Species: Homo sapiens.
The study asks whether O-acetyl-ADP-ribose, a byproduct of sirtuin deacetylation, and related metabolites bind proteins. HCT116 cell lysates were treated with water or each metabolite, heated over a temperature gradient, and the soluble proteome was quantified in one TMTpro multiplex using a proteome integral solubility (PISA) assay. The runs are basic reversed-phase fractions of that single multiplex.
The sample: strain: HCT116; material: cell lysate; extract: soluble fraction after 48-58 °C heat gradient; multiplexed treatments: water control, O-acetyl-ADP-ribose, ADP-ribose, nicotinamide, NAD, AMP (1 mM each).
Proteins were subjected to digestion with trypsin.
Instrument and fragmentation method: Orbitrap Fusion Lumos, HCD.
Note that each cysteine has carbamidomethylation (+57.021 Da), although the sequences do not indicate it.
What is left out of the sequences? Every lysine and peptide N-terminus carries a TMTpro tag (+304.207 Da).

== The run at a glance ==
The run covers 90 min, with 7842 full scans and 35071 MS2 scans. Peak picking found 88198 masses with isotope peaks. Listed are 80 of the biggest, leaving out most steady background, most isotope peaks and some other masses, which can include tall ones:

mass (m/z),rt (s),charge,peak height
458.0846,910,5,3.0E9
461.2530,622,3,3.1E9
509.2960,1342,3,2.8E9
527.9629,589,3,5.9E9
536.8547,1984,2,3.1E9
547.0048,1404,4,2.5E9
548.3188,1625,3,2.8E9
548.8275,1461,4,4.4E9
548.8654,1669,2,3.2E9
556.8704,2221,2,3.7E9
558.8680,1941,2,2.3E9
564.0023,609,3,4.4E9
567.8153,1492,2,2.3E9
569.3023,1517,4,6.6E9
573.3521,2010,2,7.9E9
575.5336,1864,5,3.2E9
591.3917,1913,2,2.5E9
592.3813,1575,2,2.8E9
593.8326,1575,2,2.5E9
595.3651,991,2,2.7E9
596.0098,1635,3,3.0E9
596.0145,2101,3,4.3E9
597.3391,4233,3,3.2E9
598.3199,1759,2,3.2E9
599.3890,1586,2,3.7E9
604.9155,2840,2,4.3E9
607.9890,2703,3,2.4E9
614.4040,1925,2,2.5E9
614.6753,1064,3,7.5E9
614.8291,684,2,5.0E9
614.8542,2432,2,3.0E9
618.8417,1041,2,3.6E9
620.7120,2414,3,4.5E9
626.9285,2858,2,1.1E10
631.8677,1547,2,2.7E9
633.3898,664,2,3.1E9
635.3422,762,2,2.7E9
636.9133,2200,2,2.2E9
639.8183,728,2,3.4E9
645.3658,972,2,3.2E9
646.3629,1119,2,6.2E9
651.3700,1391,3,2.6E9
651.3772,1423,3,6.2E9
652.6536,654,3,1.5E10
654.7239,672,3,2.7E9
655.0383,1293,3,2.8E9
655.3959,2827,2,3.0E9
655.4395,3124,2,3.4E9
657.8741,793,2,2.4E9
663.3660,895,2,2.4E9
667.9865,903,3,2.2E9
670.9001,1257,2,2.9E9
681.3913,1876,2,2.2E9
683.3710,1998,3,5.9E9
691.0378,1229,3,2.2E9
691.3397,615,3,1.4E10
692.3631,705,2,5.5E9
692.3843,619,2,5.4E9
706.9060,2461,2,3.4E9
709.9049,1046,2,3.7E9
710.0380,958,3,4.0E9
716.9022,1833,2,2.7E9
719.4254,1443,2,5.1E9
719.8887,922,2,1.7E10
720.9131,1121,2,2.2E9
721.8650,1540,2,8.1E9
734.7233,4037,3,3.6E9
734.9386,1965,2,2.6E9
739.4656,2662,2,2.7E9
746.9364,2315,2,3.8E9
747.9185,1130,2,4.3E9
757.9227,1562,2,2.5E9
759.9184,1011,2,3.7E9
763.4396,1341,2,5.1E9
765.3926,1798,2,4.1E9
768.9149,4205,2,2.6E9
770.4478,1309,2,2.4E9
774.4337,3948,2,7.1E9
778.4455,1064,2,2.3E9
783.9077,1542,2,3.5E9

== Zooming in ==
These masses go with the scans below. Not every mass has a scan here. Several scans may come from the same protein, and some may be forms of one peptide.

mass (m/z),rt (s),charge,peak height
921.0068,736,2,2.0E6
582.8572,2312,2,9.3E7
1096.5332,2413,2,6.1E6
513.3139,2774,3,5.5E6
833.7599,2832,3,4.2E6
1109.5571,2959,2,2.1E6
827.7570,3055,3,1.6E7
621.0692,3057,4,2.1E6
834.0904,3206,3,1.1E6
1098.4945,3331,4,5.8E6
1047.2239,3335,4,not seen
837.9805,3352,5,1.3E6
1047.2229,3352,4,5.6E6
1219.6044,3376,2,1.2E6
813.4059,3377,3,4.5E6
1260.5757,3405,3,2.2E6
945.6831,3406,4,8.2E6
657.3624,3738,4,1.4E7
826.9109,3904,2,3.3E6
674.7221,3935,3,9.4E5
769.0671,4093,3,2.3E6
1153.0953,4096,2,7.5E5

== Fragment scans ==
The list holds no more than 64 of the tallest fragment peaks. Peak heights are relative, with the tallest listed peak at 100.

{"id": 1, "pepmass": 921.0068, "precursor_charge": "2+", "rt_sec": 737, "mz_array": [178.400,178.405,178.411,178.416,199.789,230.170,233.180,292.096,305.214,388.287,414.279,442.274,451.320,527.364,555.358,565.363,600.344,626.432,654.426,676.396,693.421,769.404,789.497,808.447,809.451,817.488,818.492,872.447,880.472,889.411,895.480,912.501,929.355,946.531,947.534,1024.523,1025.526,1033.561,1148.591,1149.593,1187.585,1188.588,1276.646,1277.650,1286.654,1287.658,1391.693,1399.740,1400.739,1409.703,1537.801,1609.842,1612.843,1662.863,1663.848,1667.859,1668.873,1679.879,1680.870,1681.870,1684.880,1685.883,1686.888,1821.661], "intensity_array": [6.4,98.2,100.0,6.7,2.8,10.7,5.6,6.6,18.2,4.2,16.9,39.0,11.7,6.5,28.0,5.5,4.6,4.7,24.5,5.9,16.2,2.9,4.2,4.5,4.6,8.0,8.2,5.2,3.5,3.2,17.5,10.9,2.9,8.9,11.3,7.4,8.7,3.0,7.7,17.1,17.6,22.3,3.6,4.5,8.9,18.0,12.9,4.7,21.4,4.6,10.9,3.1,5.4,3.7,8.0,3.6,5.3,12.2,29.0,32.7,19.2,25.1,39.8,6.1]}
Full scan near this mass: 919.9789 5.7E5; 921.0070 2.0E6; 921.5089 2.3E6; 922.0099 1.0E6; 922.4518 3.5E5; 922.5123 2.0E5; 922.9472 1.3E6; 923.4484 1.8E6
Sequences that fit:
- HLVYESDQNK [0.99]
Protein: Calumenin (CALU, O43852)
Peak assignments: 451.320: y1 | 565.363: y2 | 693.421: y3 | 808.447: y4 | 895.480: y5 | 1024.523: y6 | 1187.585: y7 | 1286.654: y8 | 1399.740: y9 | 442.274: b1 | 555.358: b2 | 654.426: b3 | 817.488: b4 | 946.531: b5 | 1033.561: b6 | 1148.591: b7 | 1276.646: b8 | 676.396: y3-NH3 | 414.279: a1 | 527.364: a2 | 626.432: a3 | 789.497: a4 | 912.501: prec-NH3^2 | 305.214: tag ion | 809.451: y4+i | 818.492: b4+i | 1025.526: y6+i | 1188.588: y7+i | 1277.650: b8+i

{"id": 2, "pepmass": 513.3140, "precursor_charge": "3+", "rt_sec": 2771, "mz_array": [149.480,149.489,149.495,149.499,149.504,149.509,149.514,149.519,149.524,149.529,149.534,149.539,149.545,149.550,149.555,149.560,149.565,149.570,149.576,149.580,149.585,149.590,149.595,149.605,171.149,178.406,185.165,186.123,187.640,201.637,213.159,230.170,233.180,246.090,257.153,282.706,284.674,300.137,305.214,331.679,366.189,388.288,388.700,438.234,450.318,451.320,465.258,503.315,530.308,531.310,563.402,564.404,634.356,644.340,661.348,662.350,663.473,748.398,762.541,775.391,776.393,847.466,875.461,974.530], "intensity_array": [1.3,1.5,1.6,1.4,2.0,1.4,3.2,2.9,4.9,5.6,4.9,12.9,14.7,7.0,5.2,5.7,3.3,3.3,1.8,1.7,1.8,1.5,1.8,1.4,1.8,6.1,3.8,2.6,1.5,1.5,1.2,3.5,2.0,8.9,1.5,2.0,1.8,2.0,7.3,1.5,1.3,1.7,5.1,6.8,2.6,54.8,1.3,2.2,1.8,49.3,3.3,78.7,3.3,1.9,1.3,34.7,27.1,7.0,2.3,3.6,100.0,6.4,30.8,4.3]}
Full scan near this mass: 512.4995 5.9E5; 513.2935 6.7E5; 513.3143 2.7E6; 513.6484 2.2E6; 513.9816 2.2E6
Sequences that fit: no reliable match

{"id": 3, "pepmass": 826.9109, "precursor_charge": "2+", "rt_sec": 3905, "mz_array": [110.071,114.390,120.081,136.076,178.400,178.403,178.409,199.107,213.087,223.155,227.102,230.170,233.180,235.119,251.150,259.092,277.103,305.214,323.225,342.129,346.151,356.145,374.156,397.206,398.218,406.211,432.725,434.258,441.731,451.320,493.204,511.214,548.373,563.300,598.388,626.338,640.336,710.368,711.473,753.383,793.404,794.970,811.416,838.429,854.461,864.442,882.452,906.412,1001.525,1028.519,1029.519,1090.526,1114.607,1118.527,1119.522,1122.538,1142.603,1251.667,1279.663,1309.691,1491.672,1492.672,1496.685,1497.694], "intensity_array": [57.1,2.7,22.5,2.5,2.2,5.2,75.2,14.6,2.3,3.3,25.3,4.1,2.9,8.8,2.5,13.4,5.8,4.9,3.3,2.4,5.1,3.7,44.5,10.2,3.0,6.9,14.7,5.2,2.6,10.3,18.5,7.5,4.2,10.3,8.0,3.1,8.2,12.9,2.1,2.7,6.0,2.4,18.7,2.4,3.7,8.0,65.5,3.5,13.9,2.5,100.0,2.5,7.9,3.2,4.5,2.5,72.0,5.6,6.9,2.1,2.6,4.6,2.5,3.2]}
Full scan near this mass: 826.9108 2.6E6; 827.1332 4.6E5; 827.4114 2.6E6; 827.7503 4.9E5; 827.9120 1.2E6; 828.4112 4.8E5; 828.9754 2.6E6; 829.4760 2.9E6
Sequences that fit:
- EEFTAFLHPEE [0.99]
Protein: Calumenin (CALU, O43852) (or a close relative)
Peak assignments: 277.103: y2 | 374.156: y3 | 511.214: y4 | 1090.526: y9 | 434.258: b1 | 563.300: b2 | 710.368: b3 | 811.416: b4 | 882.452: b5 | 1029.519: b6 | 1142.603: b7 | 1279.663: b8 | 640.336: b8^2 | 753.383: b10^2 | 259.092: y2-H2O | 356.145: y3-H2O | 493.204: y4-H2O | 793.404: b4-H2O | 864.442: b5-H2O | 854.461: a5 | 1001.525: a6 | 1114.607: a7 | 1251.667: a8 | 199.107: internal PE-CO | 223.155: internal LH-CO | 227.102: internal PE | 235.119: internal HP | 251.150: internal LH | 398.218: internal FLH | 110.071: Imm-H | 120.081: Imm-F | 305.214: tag ion

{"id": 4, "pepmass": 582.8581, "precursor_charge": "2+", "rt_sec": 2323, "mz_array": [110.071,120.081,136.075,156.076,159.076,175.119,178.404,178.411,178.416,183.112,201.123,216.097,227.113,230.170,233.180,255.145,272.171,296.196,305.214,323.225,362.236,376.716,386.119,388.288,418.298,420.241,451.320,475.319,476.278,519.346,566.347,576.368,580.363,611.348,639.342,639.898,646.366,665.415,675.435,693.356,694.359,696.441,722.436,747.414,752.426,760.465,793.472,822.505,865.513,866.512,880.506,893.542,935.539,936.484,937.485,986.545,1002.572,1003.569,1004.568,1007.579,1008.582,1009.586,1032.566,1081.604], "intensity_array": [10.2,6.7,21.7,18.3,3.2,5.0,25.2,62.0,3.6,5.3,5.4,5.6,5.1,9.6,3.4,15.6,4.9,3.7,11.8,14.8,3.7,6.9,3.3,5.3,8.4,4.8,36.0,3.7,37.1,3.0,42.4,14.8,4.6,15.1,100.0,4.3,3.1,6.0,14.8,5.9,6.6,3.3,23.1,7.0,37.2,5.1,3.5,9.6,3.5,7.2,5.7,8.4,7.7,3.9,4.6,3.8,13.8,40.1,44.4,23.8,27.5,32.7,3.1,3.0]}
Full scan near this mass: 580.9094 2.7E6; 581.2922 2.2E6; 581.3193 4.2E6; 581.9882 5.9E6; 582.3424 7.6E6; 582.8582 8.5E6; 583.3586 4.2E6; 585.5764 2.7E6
Sequences that fit: unassigned

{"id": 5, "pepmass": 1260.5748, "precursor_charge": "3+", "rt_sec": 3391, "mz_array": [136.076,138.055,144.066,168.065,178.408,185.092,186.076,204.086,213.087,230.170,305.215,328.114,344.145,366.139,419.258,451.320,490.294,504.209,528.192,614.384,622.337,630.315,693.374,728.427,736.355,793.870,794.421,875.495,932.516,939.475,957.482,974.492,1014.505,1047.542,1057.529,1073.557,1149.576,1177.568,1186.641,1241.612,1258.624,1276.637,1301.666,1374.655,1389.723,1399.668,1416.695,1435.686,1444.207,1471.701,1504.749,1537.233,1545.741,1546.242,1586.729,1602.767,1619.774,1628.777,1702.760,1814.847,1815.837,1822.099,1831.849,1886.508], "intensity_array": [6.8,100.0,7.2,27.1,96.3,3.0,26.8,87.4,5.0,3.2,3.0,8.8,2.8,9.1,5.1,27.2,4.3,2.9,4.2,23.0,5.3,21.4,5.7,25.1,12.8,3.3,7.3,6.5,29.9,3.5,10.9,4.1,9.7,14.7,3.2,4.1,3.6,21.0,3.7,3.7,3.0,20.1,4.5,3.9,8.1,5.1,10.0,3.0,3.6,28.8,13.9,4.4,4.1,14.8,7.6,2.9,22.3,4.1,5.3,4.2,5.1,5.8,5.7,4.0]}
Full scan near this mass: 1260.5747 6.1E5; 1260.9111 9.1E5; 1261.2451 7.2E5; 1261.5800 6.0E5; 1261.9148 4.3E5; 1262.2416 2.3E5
Sequences that fit:
- N(HexNAc2Hex3)ATYGYVLDDPDPDDGFNYK [0.90]
Protein: Calumenin (CALU, O43852)
Peak assignments: 451.320: y1 | 614.384: y2 | 728.427: y3 | 875.495: y4 | 932.516: y5 | 1047.542: y6 | 630.315: y8^2 | 1374.655: y9 | 1471.701: y10 | 736.355: y10^2 | 1586.729: y11 | 793.870: y11^2 | 1814.847: y13 | 419.258: b1 | 490.294: b2 | 974.492: b6 | 1073.557: b7 | 1186.641: b8 | 1301.666: b9 | 1416.695: b10 | 1628.777: b12 | 1241.612: y8-H2O | 1399.668: b10-NH3 | 138.055: oxonium HexNAc fragment | 144.066: oxonium HexNAc fragment | 168.065: oxonium HexNAc-2H2O | 186.076: oxonium HexNAc-H2O | 204.086: oxonium HexNAc | 366.139: oxonium HexHexNAc | 528.192: oxonium Hex2HexNAc | 1444.207: Y0^2 | 1545.741: Y1^2 | 185.092: internal DP-CO | 213.087: internal DP | 328.114: internal DDP | 344.145: internal LDD | 136.076: Imm-Y | 305.215: tag ion | 1815.837: y13+i

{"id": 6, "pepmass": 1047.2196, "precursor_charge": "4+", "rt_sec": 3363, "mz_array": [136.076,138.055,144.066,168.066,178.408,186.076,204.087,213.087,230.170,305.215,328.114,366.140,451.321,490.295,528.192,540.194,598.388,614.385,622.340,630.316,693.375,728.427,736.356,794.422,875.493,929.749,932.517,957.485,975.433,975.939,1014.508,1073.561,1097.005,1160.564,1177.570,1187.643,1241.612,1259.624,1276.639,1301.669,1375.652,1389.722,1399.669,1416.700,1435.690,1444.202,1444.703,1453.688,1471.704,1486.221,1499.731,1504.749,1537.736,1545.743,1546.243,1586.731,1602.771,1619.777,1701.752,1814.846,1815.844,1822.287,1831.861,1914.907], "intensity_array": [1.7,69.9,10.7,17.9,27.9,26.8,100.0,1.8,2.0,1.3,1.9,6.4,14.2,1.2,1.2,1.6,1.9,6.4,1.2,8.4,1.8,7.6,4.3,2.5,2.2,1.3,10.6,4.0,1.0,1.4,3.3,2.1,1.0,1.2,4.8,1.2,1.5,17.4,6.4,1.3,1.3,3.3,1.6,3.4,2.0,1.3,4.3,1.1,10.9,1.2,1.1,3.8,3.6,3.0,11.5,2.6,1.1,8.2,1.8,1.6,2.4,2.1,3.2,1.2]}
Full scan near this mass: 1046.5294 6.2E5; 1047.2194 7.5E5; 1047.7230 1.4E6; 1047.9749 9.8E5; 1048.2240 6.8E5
Sequences that fit:
- N(HexNAc4Hex3)ATYGYVLDDPDPDDGFNYK [0.90]
Protein: Calumenin (CALU, O43852)
Peak assignments: 451.321: y1 | 614.385: y2 | 728.427: y3 | 875.493: y4 | 932.517: y5 | 1259.624: y8 | 630.316: y8^2 | 1471.704: y10 | 736.356: y10^2 | 1586.731: y11 | 1701.752: y12 | 1814.846: y13 | 490.295: b2 | 1073.561: b7 | 1301.669: b9 | 1416.700: b10 | 1241.612: y8-H2O | 1453.688: y10-H2O | 1399.669: b10-NH3 | 138.055: oxonium HexNAc fragment | 144.066: oxonium HexNAc fragment | 168.066: oxonium HexNAc-2H2O | 186.076: oxonium HexNAc-H2O | 204.087: oxonium HexNAc | 366.140: oxonium HexHexNAc | 528.192: oxonium Hex2HexNAc | 1444.202: Y0^2 | 1545.743: Y1^2 | 213.087: internal DP | 328.114: internal DDP | 540.194: internal PDPDD | 136.076: Imm-Y | 305.215: tag ion | 1444.703: Y0^2+i | 1815.844: y13+i

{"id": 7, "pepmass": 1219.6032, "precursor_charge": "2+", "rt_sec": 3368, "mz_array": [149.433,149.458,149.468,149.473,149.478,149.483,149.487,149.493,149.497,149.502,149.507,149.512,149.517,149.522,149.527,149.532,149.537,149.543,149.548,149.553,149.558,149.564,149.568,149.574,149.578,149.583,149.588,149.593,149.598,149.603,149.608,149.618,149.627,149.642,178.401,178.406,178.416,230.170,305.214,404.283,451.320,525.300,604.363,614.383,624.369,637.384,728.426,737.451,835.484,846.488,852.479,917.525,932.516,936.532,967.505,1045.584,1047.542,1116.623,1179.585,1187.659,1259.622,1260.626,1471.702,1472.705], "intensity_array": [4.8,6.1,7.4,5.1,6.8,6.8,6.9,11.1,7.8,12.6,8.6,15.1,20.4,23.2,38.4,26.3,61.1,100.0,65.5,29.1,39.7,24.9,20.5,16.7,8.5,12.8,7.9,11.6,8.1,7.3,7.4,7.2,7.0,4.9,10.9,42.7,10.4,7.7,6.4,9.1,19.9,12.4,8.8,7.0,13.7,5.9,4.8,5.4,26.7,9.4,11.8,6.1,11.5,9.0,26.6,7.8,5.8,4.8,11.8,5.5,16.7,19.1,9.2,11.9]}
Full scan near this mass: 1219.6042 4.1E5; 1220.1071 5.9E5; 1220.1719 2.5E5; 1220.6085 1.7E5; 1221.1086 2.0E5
Sequences that fit:
- GYVLDDPDPDDGFNYK [0.99]
Protein: Calumenin (CALU, O43852)
Peak assignments: 451.320: y1 | 614.383: y2 | 728.426: y3 | 932.516: y5 | 1047.542: y6 | 1259.622: y8 | 1471.702: y10 | 525.300: b2 | 624.369: b3 | 737.451: b4 | 852.479: b5 | 967.505: b6 | 1179.585: b8 | 305.214: tag ion | 1260.626: y8+i | 1472.705: y10+i

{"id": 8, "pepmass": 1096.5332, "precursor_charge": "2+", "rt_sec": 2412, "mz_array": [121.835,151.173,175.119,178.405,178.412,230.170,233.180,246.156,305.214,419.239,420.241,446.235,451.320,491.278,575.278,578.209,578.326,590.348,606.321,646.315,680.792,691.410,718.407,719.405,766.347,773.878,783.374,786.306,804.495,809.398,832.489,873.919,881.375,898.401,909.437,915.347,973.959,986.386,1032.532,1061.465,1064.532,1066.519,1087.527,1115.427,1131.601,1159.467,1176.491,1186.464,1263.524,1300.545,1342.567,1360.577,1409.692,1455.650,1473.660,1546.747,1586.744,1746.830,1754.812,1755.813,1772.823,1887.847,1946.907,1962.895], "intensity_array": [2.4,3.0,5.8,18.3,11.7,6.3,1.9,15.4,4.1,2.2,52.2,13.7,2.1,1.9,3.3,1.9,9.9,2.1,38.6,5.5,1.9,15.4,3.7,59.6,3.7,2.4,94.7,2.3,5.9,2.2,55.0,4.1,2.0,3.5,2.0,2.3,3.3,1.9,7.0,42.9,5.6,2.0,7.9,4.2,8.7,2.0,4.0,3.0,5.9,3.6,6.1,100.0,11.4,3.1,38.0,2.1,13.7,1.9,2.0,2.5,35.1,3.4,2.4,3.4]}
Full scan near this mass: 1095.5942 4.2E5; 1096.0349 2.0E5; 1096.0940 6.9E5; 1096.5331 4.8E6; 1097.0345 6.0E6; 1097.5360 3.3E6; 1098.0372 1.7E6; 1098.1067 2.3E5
Sequences that fit:
- DWILPSDYDHAEAEAR [0.99]
Protein: Calumenin (CALU, O43852)
Peak assignments: 175.119: y1 | 246.156: y2 | 446.235: y4 | 575.278: y5 | 646.315: y6 | 783.374: y7 | 898.401: y8 | 1061.465: y9 | 1176.491: y10 | 1263.524: y11 | 1360.577: y12 | 680.792: y12^2 | 1473.660: y13 | 1586.744: y14 | 1772.823: y15 | 420.241: b1 | 606.321: b2 | 719.405: b3 | 832.489: b4 | 1131.601: b7 | 1409.692: b9 | 1546.747: b10 | 773.878: b10^2 | 809.398: b11^2 | 1746.830: b12 | 873.919: b12^2 | 909.437: b13^2 | 1946.907: b14 | 973.959: b14^2 | 766.347: y7-NH3 | 881.375: y8-NH3 | 1159.467: y10-NH3 | 1342.567: y12-H2O | 1455.650: y13-H2O | 1754.812: y15-H2O | 1755.813: y15-NH3 | 578.326: a2 | 691.410: a3 | 804.495: a4 | 1087.527: prec-H2O^2 | 578.209: internal PSDYD | 305.214: tag ion

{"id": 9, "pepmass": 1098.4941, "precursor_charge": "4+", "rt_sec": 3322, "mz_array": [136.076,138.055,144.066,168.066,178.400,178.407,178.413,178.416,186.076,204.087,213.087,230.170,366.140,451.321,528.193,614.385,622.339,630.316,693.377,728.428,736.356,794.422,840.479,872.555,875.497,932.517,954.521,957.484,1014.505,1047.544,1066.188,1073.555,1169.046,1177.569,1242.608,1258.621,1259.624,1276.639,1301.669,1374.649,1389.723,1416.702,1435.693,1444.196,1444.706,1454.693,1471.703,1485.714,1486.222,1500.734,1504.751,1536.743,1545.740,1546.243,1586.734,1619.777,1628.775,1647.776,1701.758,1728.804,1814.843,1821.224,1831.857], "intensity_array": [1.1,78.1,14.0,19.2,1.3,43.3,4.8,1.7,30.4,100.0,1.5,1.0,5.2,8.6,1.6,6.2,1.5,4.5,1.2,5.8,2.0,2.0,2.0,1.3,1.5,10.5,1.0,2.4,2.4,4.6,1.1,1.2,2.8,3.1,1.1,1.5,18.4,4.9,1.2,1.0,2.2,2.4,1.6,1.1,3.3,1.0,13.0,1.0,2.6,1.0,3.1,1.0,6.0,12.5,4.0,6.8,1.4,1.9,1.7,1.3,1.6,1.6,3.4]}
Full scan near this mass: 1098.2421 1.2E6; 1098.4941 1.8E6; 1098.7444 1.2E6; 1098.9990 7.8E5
Sequences that fit:
- N(HexNAc5Hex3)ATYGYVLDDPDPDDGFNYK isolated at M+2 [0.90]
Protein: Calumenin (CALU, O43852)
Peak assignments: 451.321: y1 | 614.385: y2 | 728.428: y3 | 875.497: y4 | 932.517: y5 | 1047.544: y6 | 1259.624: y8 | 630.316: y8^2 | 1374.649: y9 | 1471.703: y10 | 736.356: y10^2 | 1586.734: y11 | 1701.758: y12 | 1814.843: y13 | 1073.555: b7 | 1301.669: b9 | 1416.702: b10 | 1628.775: b12 | 1242.608: y8-NH3 | 138.055: oxonium HexNAc fragment | 144.066: oxonium HexNAc fragment | 168.066: oxonium HexNAc-2H2O | 186.076: oxonium HexNAc-H2O | 204.087: oxonium HexNAc | 366.140: oxonium HexHexNAc | 528.193: oxonium Hex2HexNAc | 1444.196: Y0^2 | 1545.740: Y1^2 | 213.087: internal DP | 136.076: Imm-Y | 1444.706: Y0^2+i | 1546.243: Y1^2+i

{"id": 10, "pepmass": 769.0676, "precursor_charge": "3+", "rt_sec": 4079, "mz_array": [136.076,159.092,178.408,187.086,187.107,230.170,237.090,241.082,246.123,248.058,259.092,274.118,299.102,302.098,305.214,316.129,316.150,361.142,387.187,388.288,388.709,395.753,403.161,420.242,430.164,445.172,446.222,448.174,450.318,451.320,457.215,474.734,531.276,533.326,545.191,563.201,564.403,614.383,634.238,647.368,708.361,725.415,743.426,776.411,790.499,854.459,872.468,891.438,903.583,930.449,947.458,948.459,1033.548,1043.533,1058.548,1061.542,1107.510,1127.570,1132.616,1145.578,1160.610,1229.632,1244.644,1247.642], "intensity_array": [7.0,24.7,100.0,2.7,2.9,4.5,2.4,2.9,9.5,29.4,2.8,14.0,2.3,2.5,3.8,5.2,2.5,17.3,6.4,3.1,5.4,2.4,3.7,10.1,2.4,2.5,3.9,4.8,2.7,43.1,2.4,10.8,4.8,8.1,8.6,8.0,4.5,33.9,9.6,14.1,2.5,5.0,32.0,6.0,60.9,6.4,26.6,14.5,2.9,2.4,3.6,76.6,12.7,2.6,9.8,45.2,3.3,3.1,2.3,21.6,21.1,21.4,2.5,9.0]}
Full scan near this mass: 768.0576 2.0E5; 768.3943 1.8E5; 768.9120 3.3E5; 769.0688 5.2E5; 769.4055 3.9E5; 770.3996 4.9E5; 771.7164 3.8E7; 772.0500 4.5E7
Sequences that fit:
- DLNEDGLVSWEEYK [0.99]
Protein: Calumenin (CALU, O43852)
Peak assignments: 451.320: y1 | 614.383: y2 | 743.426: y3 | 872.468: y4 | 1058.548: y5 | 1145.578: y6 | 1244.644: y7 | 420.242: b1 | 533.326: b2 | 647.368: b3 | 776.411: b4 | 891.438: b5 | 948.459: b6 | 1061.542: b7 | 1160.610: b8 | 1247.642: b9 | 725.415: y3-H2O | 854.459: y4-H2O | 1127.570: y6-H2O | 930.449: b6-H2O | 1043.533: b7-H2O | 1229.632: b9-H2O | 1033.548: a7 | 1132.616: a8 | 187.107: internal VS | 241.082: internal EE-H2O | 246.123: internal SW-CO | 259.092: internal EE | 274.118: internal SW | 302.098: internal EDG | 316.129: internal WE | 403.161: internal SWE | 445.172: internal WEE | 136.076: Imm-Y | 159.092: Imm-W | 305.214: tag ion

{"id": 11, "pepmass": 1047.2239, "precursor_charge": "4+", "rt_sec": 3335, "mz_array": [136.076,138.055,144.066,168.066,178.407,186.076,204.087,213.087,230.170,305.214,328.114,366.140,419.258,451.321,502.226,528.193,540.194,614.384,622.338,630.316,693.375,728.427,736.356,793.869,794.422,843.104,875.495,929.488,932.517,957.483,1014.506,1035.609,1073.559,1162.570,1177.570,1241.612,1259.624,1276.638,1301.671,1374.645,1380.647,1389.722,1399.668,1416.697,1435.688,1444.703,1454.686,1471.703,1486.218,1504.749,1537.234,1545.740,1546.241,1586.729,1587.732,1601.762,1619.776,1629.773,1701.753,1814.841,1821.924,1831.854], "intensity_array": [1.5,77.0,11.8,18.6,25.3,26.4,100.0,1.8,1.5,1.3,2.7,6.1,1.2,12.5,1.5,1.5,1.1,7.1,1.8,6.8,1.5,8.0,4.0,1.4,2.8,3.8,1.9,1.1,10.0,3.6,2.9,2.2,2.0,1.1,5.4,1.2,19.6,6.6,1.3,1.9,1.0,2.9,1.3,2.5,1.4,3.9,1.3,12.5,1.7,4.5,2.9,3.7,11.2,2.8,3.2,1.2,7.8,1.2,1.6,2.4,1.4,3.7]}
Sequences that fit: no confident match

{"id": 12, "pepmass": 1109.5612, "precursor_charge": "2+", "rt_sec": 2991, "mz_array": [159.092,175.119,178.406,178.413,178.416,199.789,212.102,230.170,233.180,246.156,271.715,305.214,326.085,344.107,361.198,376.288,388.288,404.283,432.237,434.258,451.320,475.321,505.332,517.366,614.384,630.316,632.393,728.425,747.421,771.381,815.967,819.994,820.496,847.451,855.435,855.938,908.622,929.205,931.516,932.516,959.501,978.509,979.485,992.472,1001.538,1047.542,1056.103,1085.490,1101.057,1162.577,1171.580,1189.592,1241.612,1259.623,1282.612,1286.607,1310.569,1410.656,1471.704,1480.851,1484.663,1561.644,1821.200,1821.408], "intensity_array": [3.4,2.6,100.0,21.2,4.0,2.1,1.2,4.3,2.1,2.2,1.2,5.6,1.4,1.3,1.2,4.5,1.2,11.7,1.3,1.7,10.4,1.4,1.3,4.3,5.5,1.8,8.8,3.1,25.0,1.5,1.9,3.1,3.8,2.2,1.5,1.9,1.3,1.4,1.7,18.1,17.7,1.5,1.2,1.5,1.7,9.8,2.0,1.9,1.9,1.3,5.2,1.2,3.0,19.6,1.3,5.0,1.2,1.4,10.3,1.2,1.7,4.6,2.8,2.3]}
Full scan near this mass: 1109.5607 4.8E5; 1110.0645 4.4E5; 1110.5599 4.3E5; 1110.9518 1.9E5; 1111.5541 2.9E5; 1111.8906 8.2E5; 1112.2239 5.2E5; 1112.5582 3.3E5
Relative to scan 7, this peptide measures about 220.08 Da lighter. Shared peaks include that scan's y1, y2, y3, y5, y6, y8 and y10. Moved by the same mass: that scan's b3 to 404.283 (b1 here), b4 to 517.366 (b2 here), b5 to 632.393 (b3 here), b6 to 747.421 (b4 here), b8 to 959.501 (b6 here).
Sequences that fit:
- VLDDPDPDDGFNYK [0.99]
Protein: Calumenin (CALU, O43852)
Peak assignments: 451.320: y1 | 614.384: y2 | 728.425: y3 | 932.516: y5 | 1047.542: y6 | 1162.577: y7 | 1259.623: y8 | 630.316: y8^2 | 1471.704: y10 | 404.283: b1 | 517.366: b2 | 632.393: b3 | 747.421: b4 | 959.501: b6 | 1171.580: b8 | 1286.607: b9 | 1241.612: y8-H2O | 376.288: a1 | 1101.057: prec-NH3^2 | 305.214: tag ion

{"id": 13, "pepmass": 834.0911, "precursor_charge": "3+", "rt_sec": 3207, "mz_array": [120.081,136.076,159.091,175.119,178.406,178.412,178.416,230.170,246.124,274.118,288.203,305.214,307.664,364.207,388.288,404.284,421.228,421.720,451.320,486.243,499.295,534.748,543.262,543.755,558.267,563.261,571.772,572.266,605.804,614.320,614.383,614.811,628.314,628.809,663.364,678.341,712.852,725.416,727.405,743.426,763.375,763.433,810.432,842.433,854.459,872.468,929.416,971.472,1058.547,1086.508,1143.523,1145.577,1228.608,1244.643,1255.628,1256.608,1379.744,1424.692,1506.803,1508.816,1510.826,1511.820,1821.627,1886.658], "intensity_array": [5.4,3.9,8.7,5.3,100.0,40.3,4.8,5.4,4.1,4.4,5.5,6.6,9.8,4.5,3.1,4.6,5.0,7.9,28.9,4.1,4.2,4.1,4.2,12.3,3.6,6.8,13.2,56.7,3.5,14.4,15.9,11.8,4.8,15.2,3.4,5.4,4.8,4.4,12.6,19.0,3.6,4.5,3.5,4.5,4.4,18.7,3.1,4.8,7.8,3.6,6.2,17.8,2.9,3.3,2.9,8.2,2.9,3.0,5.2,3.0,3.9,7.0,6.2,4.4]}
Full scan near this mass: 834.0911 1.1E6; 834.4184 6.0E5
Relative to scan 10, this peptide measures about 195.07 Da heavier. Shared peaks include scan 10's y1, y2, y3, y4, y5, y6 and y7. Shifted by that mass: scan 10's b3 to 842.433 (b5 here), b4 to 971.472 (b6 here), b5 to 1086.508 (b7 here), b6 to 1143.523 (b8 here), b7 to 1256.608 (b9 here).
Sequences that fit:
- GHDLN(deam)EDGLVSWEEYK [0.99]
Protein: Calumenin (CALU, O43852)
Peak assignments: 451.320: y1 | 614.383: y2 | 743.426: y3 | 872.468: y4 | 1058.547: y5 | 1145.577: y6 | 1244.643: y7 | 499.295: b2 | 614.320: b3 | 307.664: b3^2 | 727.405: b4 | 364.207: b4^2 | 842.433: b5 | 421.720: b5^2 | 971.472: b6 | 486.243: b6^2 | 1086.508: b7 | 543.755: b7^2 | 1143.523: b8 | 572.266: b8^2 | 1256.608: b9 | 628.809: b9^2 | 678.341: b10^2 | 725.416: y3-H2O | 854.459: y4-H2O | 534.748: b7-H2O^2 | 563.261: b8-H2O^2 | 1424.692: b11-H2O | 712.852: b11-H2O^2 | 1228.608: a9 | 246.124: internal SW-CO | 274.118: internal SW | 136.076: Imm-Y | 159.091: Imm-W | 305.214: tag ion

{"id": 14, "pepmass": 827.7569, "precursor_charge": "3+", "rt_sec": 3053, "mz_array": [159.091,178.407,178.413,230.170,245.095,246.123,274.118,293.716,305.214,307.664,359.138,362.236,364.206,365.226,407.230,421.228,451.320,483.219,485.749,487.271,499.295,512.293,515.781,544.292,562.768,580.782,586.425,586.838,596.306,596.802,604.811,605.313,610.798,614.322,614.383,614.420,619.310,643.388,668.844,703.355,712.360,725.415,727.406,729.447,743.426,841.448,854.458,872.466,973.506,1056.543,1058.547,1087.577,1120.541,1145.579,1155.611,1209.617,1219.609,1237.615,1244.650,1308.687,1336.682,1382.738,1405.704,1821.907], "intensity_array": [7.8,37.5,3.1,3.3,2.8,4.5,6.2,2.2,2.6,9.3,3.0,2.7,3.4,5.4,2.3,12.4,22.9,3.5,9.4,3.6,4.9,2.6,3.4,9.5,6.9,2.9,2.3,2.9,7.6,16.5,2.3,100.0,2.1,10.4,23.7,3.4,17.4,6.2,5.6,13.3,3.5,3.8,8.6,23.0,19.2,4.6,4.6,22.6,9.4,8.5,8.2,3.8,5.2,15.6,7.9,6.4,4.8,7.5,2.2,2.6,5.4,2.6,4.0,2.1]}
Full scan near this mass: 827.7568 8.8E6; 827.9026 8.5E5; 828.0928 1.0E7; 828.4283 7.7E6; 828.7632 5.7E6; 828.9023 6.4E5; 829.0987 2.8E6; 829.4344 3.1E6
Compared with scan 13, this peptide measures about 19.00 Da lighter. Recurring here: scan 13's b4^2, y1, y2, y3, y4, y5, y6 and y7. Shifted by that mass, divided by the ion's charge: that scan's b8^2 to 562.768, b9 to 1237.615, b9^2 to 619.310, b10^2 to 668.844.
Sequences that fit:
- GHDLNED(-h2o)GLVSWEEYK [0.85]
Protein: Calumenin (CALU, O43852)
Peak assignments: 451.320: y1 | 614.383: y2 | 743.426: y3 | 872.466: y4 | 1058.547: y5 | 1145.579: y6 | 1244.650: y7 | 362.236: b1 | 499.295: b2 | 614.322: b3 | 307.664: b3^2 | 727.406: b4 | 364.206: b4^2 | 841.448: b5 | 421.228: b5^2 | 485.749: b6^2 | 562.768: b8^2 | 1237.615: b9 | 619.310: b9^2 | 1336.682: b10 | 668.844: b10^2 | 712.360: b11^2 | 725.415: y3-H2O | 854.458: y4-H2O | 596.306: b3-H2O | 1219.609: b9-H2O | 610.798: b9-NH3^2 | 1405.704: b11-H2O | 703.355: b11-H2O^2 | 1209.617: a9 | 1308.687: a10 | 246.123: internal SW-CO | 274.118: internal SW | 159.091: Imm-W | 305.214: tag ion

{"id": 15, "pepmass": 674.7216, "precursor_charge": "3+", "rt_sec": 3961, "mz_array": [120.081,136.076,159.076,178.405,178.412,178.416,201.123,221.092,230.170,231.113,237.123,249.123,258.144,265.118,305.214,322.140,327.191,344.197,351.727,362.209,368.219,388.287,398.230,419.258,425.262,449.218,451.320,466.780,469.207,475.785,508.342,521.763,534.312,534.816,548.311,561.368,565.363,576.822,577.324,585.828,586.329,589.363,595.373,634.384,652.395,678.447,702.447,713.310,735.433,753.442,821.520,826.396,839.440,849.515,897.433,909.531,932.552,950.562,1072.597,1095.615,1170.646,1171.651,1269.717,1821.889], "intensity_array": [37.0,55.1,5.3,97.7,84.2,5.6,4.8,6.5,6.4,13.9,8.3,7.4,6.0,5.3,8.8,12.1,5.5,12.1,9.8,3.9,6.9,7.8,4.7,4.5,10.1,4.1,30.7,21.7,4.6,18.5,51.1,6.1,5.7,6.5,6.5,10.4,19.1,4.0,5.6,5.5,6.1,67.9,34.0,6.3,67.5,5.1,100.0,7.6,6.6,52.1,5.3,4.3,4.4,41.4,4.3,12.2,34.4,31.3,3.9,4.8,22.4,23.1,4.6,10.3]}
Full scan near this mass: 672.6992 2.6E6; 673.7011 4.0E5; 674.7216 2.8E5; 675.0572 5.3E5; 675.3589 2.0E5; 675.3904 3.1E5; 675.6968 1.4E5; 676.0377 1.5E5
Sequences that fit:
- NGLLFTYGVTGSGK [0.99]
Protein: Kinesin-like protein KIF23 (KIF23, Q02241)
Peak assignments: 451.320: y1 | 508.342: y2 | 595.373: y3 | 652.395: y4 | 753.442: y5 | 909.531: y7 | 1072.597: y8 | 419.258: b1 | 589.363: b3 | 702.447: b4 | 849.515: b5 | 950.562: b6 | 1170.646: b8 | 1269.717: b9 | 634.384: y4-H2O | 735.433: y5-H2O | 368.219: y5-H2O^2 | 932.552: b6-H2O | 1095.615: b7-H2O | 561.368: a3 | 821.520: a5 | 159.076: internal TG | 201.123: internal VT | 221.092: internal YG | 231.113: internal FT-H2O | 237.123: internal TY-CO | 249.123: internal FT | 258.144: internal GVT | 265.118: internal TY | 322.140: internal TYG | 344.197: internal LFT-H2O | 362.209: internal LFT | 469.207: internal FTYG | 120.081: Imm-F | 136.076: Imm-Y | 305.214: tag ion | 1171.651: b8+i

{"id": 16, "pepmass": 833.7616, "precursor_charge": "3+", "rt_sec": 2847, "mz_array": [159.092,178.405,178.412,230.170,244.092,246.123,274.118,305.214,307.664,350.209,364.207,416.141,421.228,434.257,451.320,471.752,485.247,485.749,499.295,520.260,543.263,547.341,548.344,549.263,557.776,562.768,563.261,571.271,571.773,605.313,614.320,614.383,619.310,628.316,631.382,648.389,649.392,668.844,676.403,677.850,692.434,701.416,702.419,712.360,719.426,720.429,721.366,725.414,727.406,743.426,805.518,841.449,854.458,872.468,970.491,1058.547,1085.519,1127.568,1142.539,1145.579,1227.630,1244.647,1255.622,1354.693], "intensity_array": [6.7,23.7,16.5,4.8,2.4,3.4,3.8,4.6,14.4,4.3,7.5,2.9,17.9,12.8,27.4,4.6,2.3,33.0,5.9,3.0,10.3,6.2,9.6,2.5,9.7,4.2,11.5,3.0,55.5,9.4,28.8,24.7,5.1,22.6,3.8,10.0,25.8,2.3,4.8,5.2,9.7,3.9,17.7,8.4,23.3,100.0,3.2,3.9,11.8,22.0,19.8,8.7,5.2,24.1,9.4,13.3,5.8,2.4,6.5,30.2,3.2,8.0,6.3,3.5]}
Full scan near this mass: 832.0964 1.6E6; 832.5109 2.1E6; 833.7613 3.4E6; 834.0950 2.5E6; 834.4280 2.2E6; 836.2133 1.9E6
Compared with scan 13, the neutral mass is about 0.99 Da lighter. The peaks in common include that scan's b4^2, y1, y2, y3, y4, y5, y6 and y7. Moved by the same mass, divided by the ion's charge: scan 13's b5 to 841.449, b5^2 to 421.228, b6 to 970.491, b6^2 to 485.749, b7 to 1085.519.
Sequences that fit:
- GHDLNEDGLVSWEEYK [0.99]
Protein: Calumenin (CALU, O43852)
Peak assignments: 451.320: y1 | 614.383: y2 | 743.426: y3 | 872.468: y4 | 1058.547: y5 | 1145.579: y6 | 1244.647: y7 | 499.295: b2 | 614.320: b3 | 307.664: b3^2 | 727.406: b4 | 364.207: b4^2 | 841.449: b5 | 421.228: b5^2 | 970.491: b6 | 485.749: b6^2 | 1085.519: b7 | 543.263: b7^2 | 1142.539: b8 | 571.773: b8^2 | 1255.622: b9 | 628.316: b9^2 | 1354.693: b10 | 677.850: b10^2 | 721.366: b11^2 | 725.414: y3-H2O | 854.458: y4-H2O | 1127.568: y6-H2O | 1227.630: y7-NH3 | 562.768: b8-H2O^2 | 563.261: b8-NH3^2 | 619.310: b9-H2O^2 | 668.844: b10-H2O^2 | 712.360: b11-H2O^2 | 244.092: internal NE | 246.123: internal SW-CO | 274.118: internal SW | 416.141: internal NEDG | 159.092: Imm-W | 305.214: tag ion

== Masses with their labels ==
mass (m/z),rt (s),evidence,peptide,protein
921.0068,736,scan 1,HLVYESDQNK,CALU
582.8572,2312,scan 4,no label,-
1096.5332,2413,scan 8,DWILPSDYDHAEAEAR,CALU
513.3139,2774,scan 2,no label,-
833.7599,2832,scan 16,GHDLNEDGLVSWEEYK,CALU
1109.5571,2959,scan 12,VLDDPDPDDGFNYK,CALU
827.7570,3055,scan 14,GHDLNED(-h2o)GLVSWEEYK,CALU
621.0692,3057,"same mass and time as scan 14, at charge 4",GHDLNED(-h2o)GLVSWEEYK,CALU
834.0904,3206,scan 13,GHDLN(deam)EDGLVSWEEYK,CALU
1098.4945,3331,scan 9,N(HexNAc5Hex3)ATYGYVLDDPDPDDGFNYK isolated at M+2,CALU
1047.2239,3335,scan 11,no label,-
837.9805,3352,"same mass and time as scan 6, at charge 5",N(HexNAc4Hex3)ATYGYVLDDPDPDDGFNYK,CALU
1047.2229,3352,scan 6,N(HexNAc4Hex3)ATYGYVLDDPDPDDGFNYK,CALU
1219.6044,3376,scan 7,GYVLDDPDPDDGFNYK,CALU
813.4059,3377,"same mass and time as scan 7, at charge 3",GYVLDDPDPDDGFNYK,CALU
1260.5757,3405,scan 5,N(HexNAc2Hex3)ATYGYVLDDPDPDDGFNYK,CALU
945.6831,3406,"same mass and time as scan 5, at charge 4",N(HexNAc2Hex3)ATYGYVLDDPDPDDGFNYK,CALU
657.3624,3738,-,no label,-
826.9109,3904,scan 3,EEFTAFLHPEE,CALU (or a close relative)
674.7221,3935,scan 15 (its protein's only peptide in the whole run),NGLLFTYGVTGSGK,KIF23 (rests on one peptide)
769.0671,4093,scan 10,DLNEDGLVSWEEYK,CALU
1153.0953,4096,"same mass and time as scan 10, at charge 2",DLNEDGLVSWEEYK,CALU

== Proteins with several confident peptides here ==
- Scans 1, 3, 5, 6, 7, 8, 9, 10, 12, 13, 14 and 16: 8 peptides of Calumenin (CALU, O43852). These scans cover residues 115-150, 174-184 and 256-281 of its 315 residues. 1 of the peptides could also come from a close relative.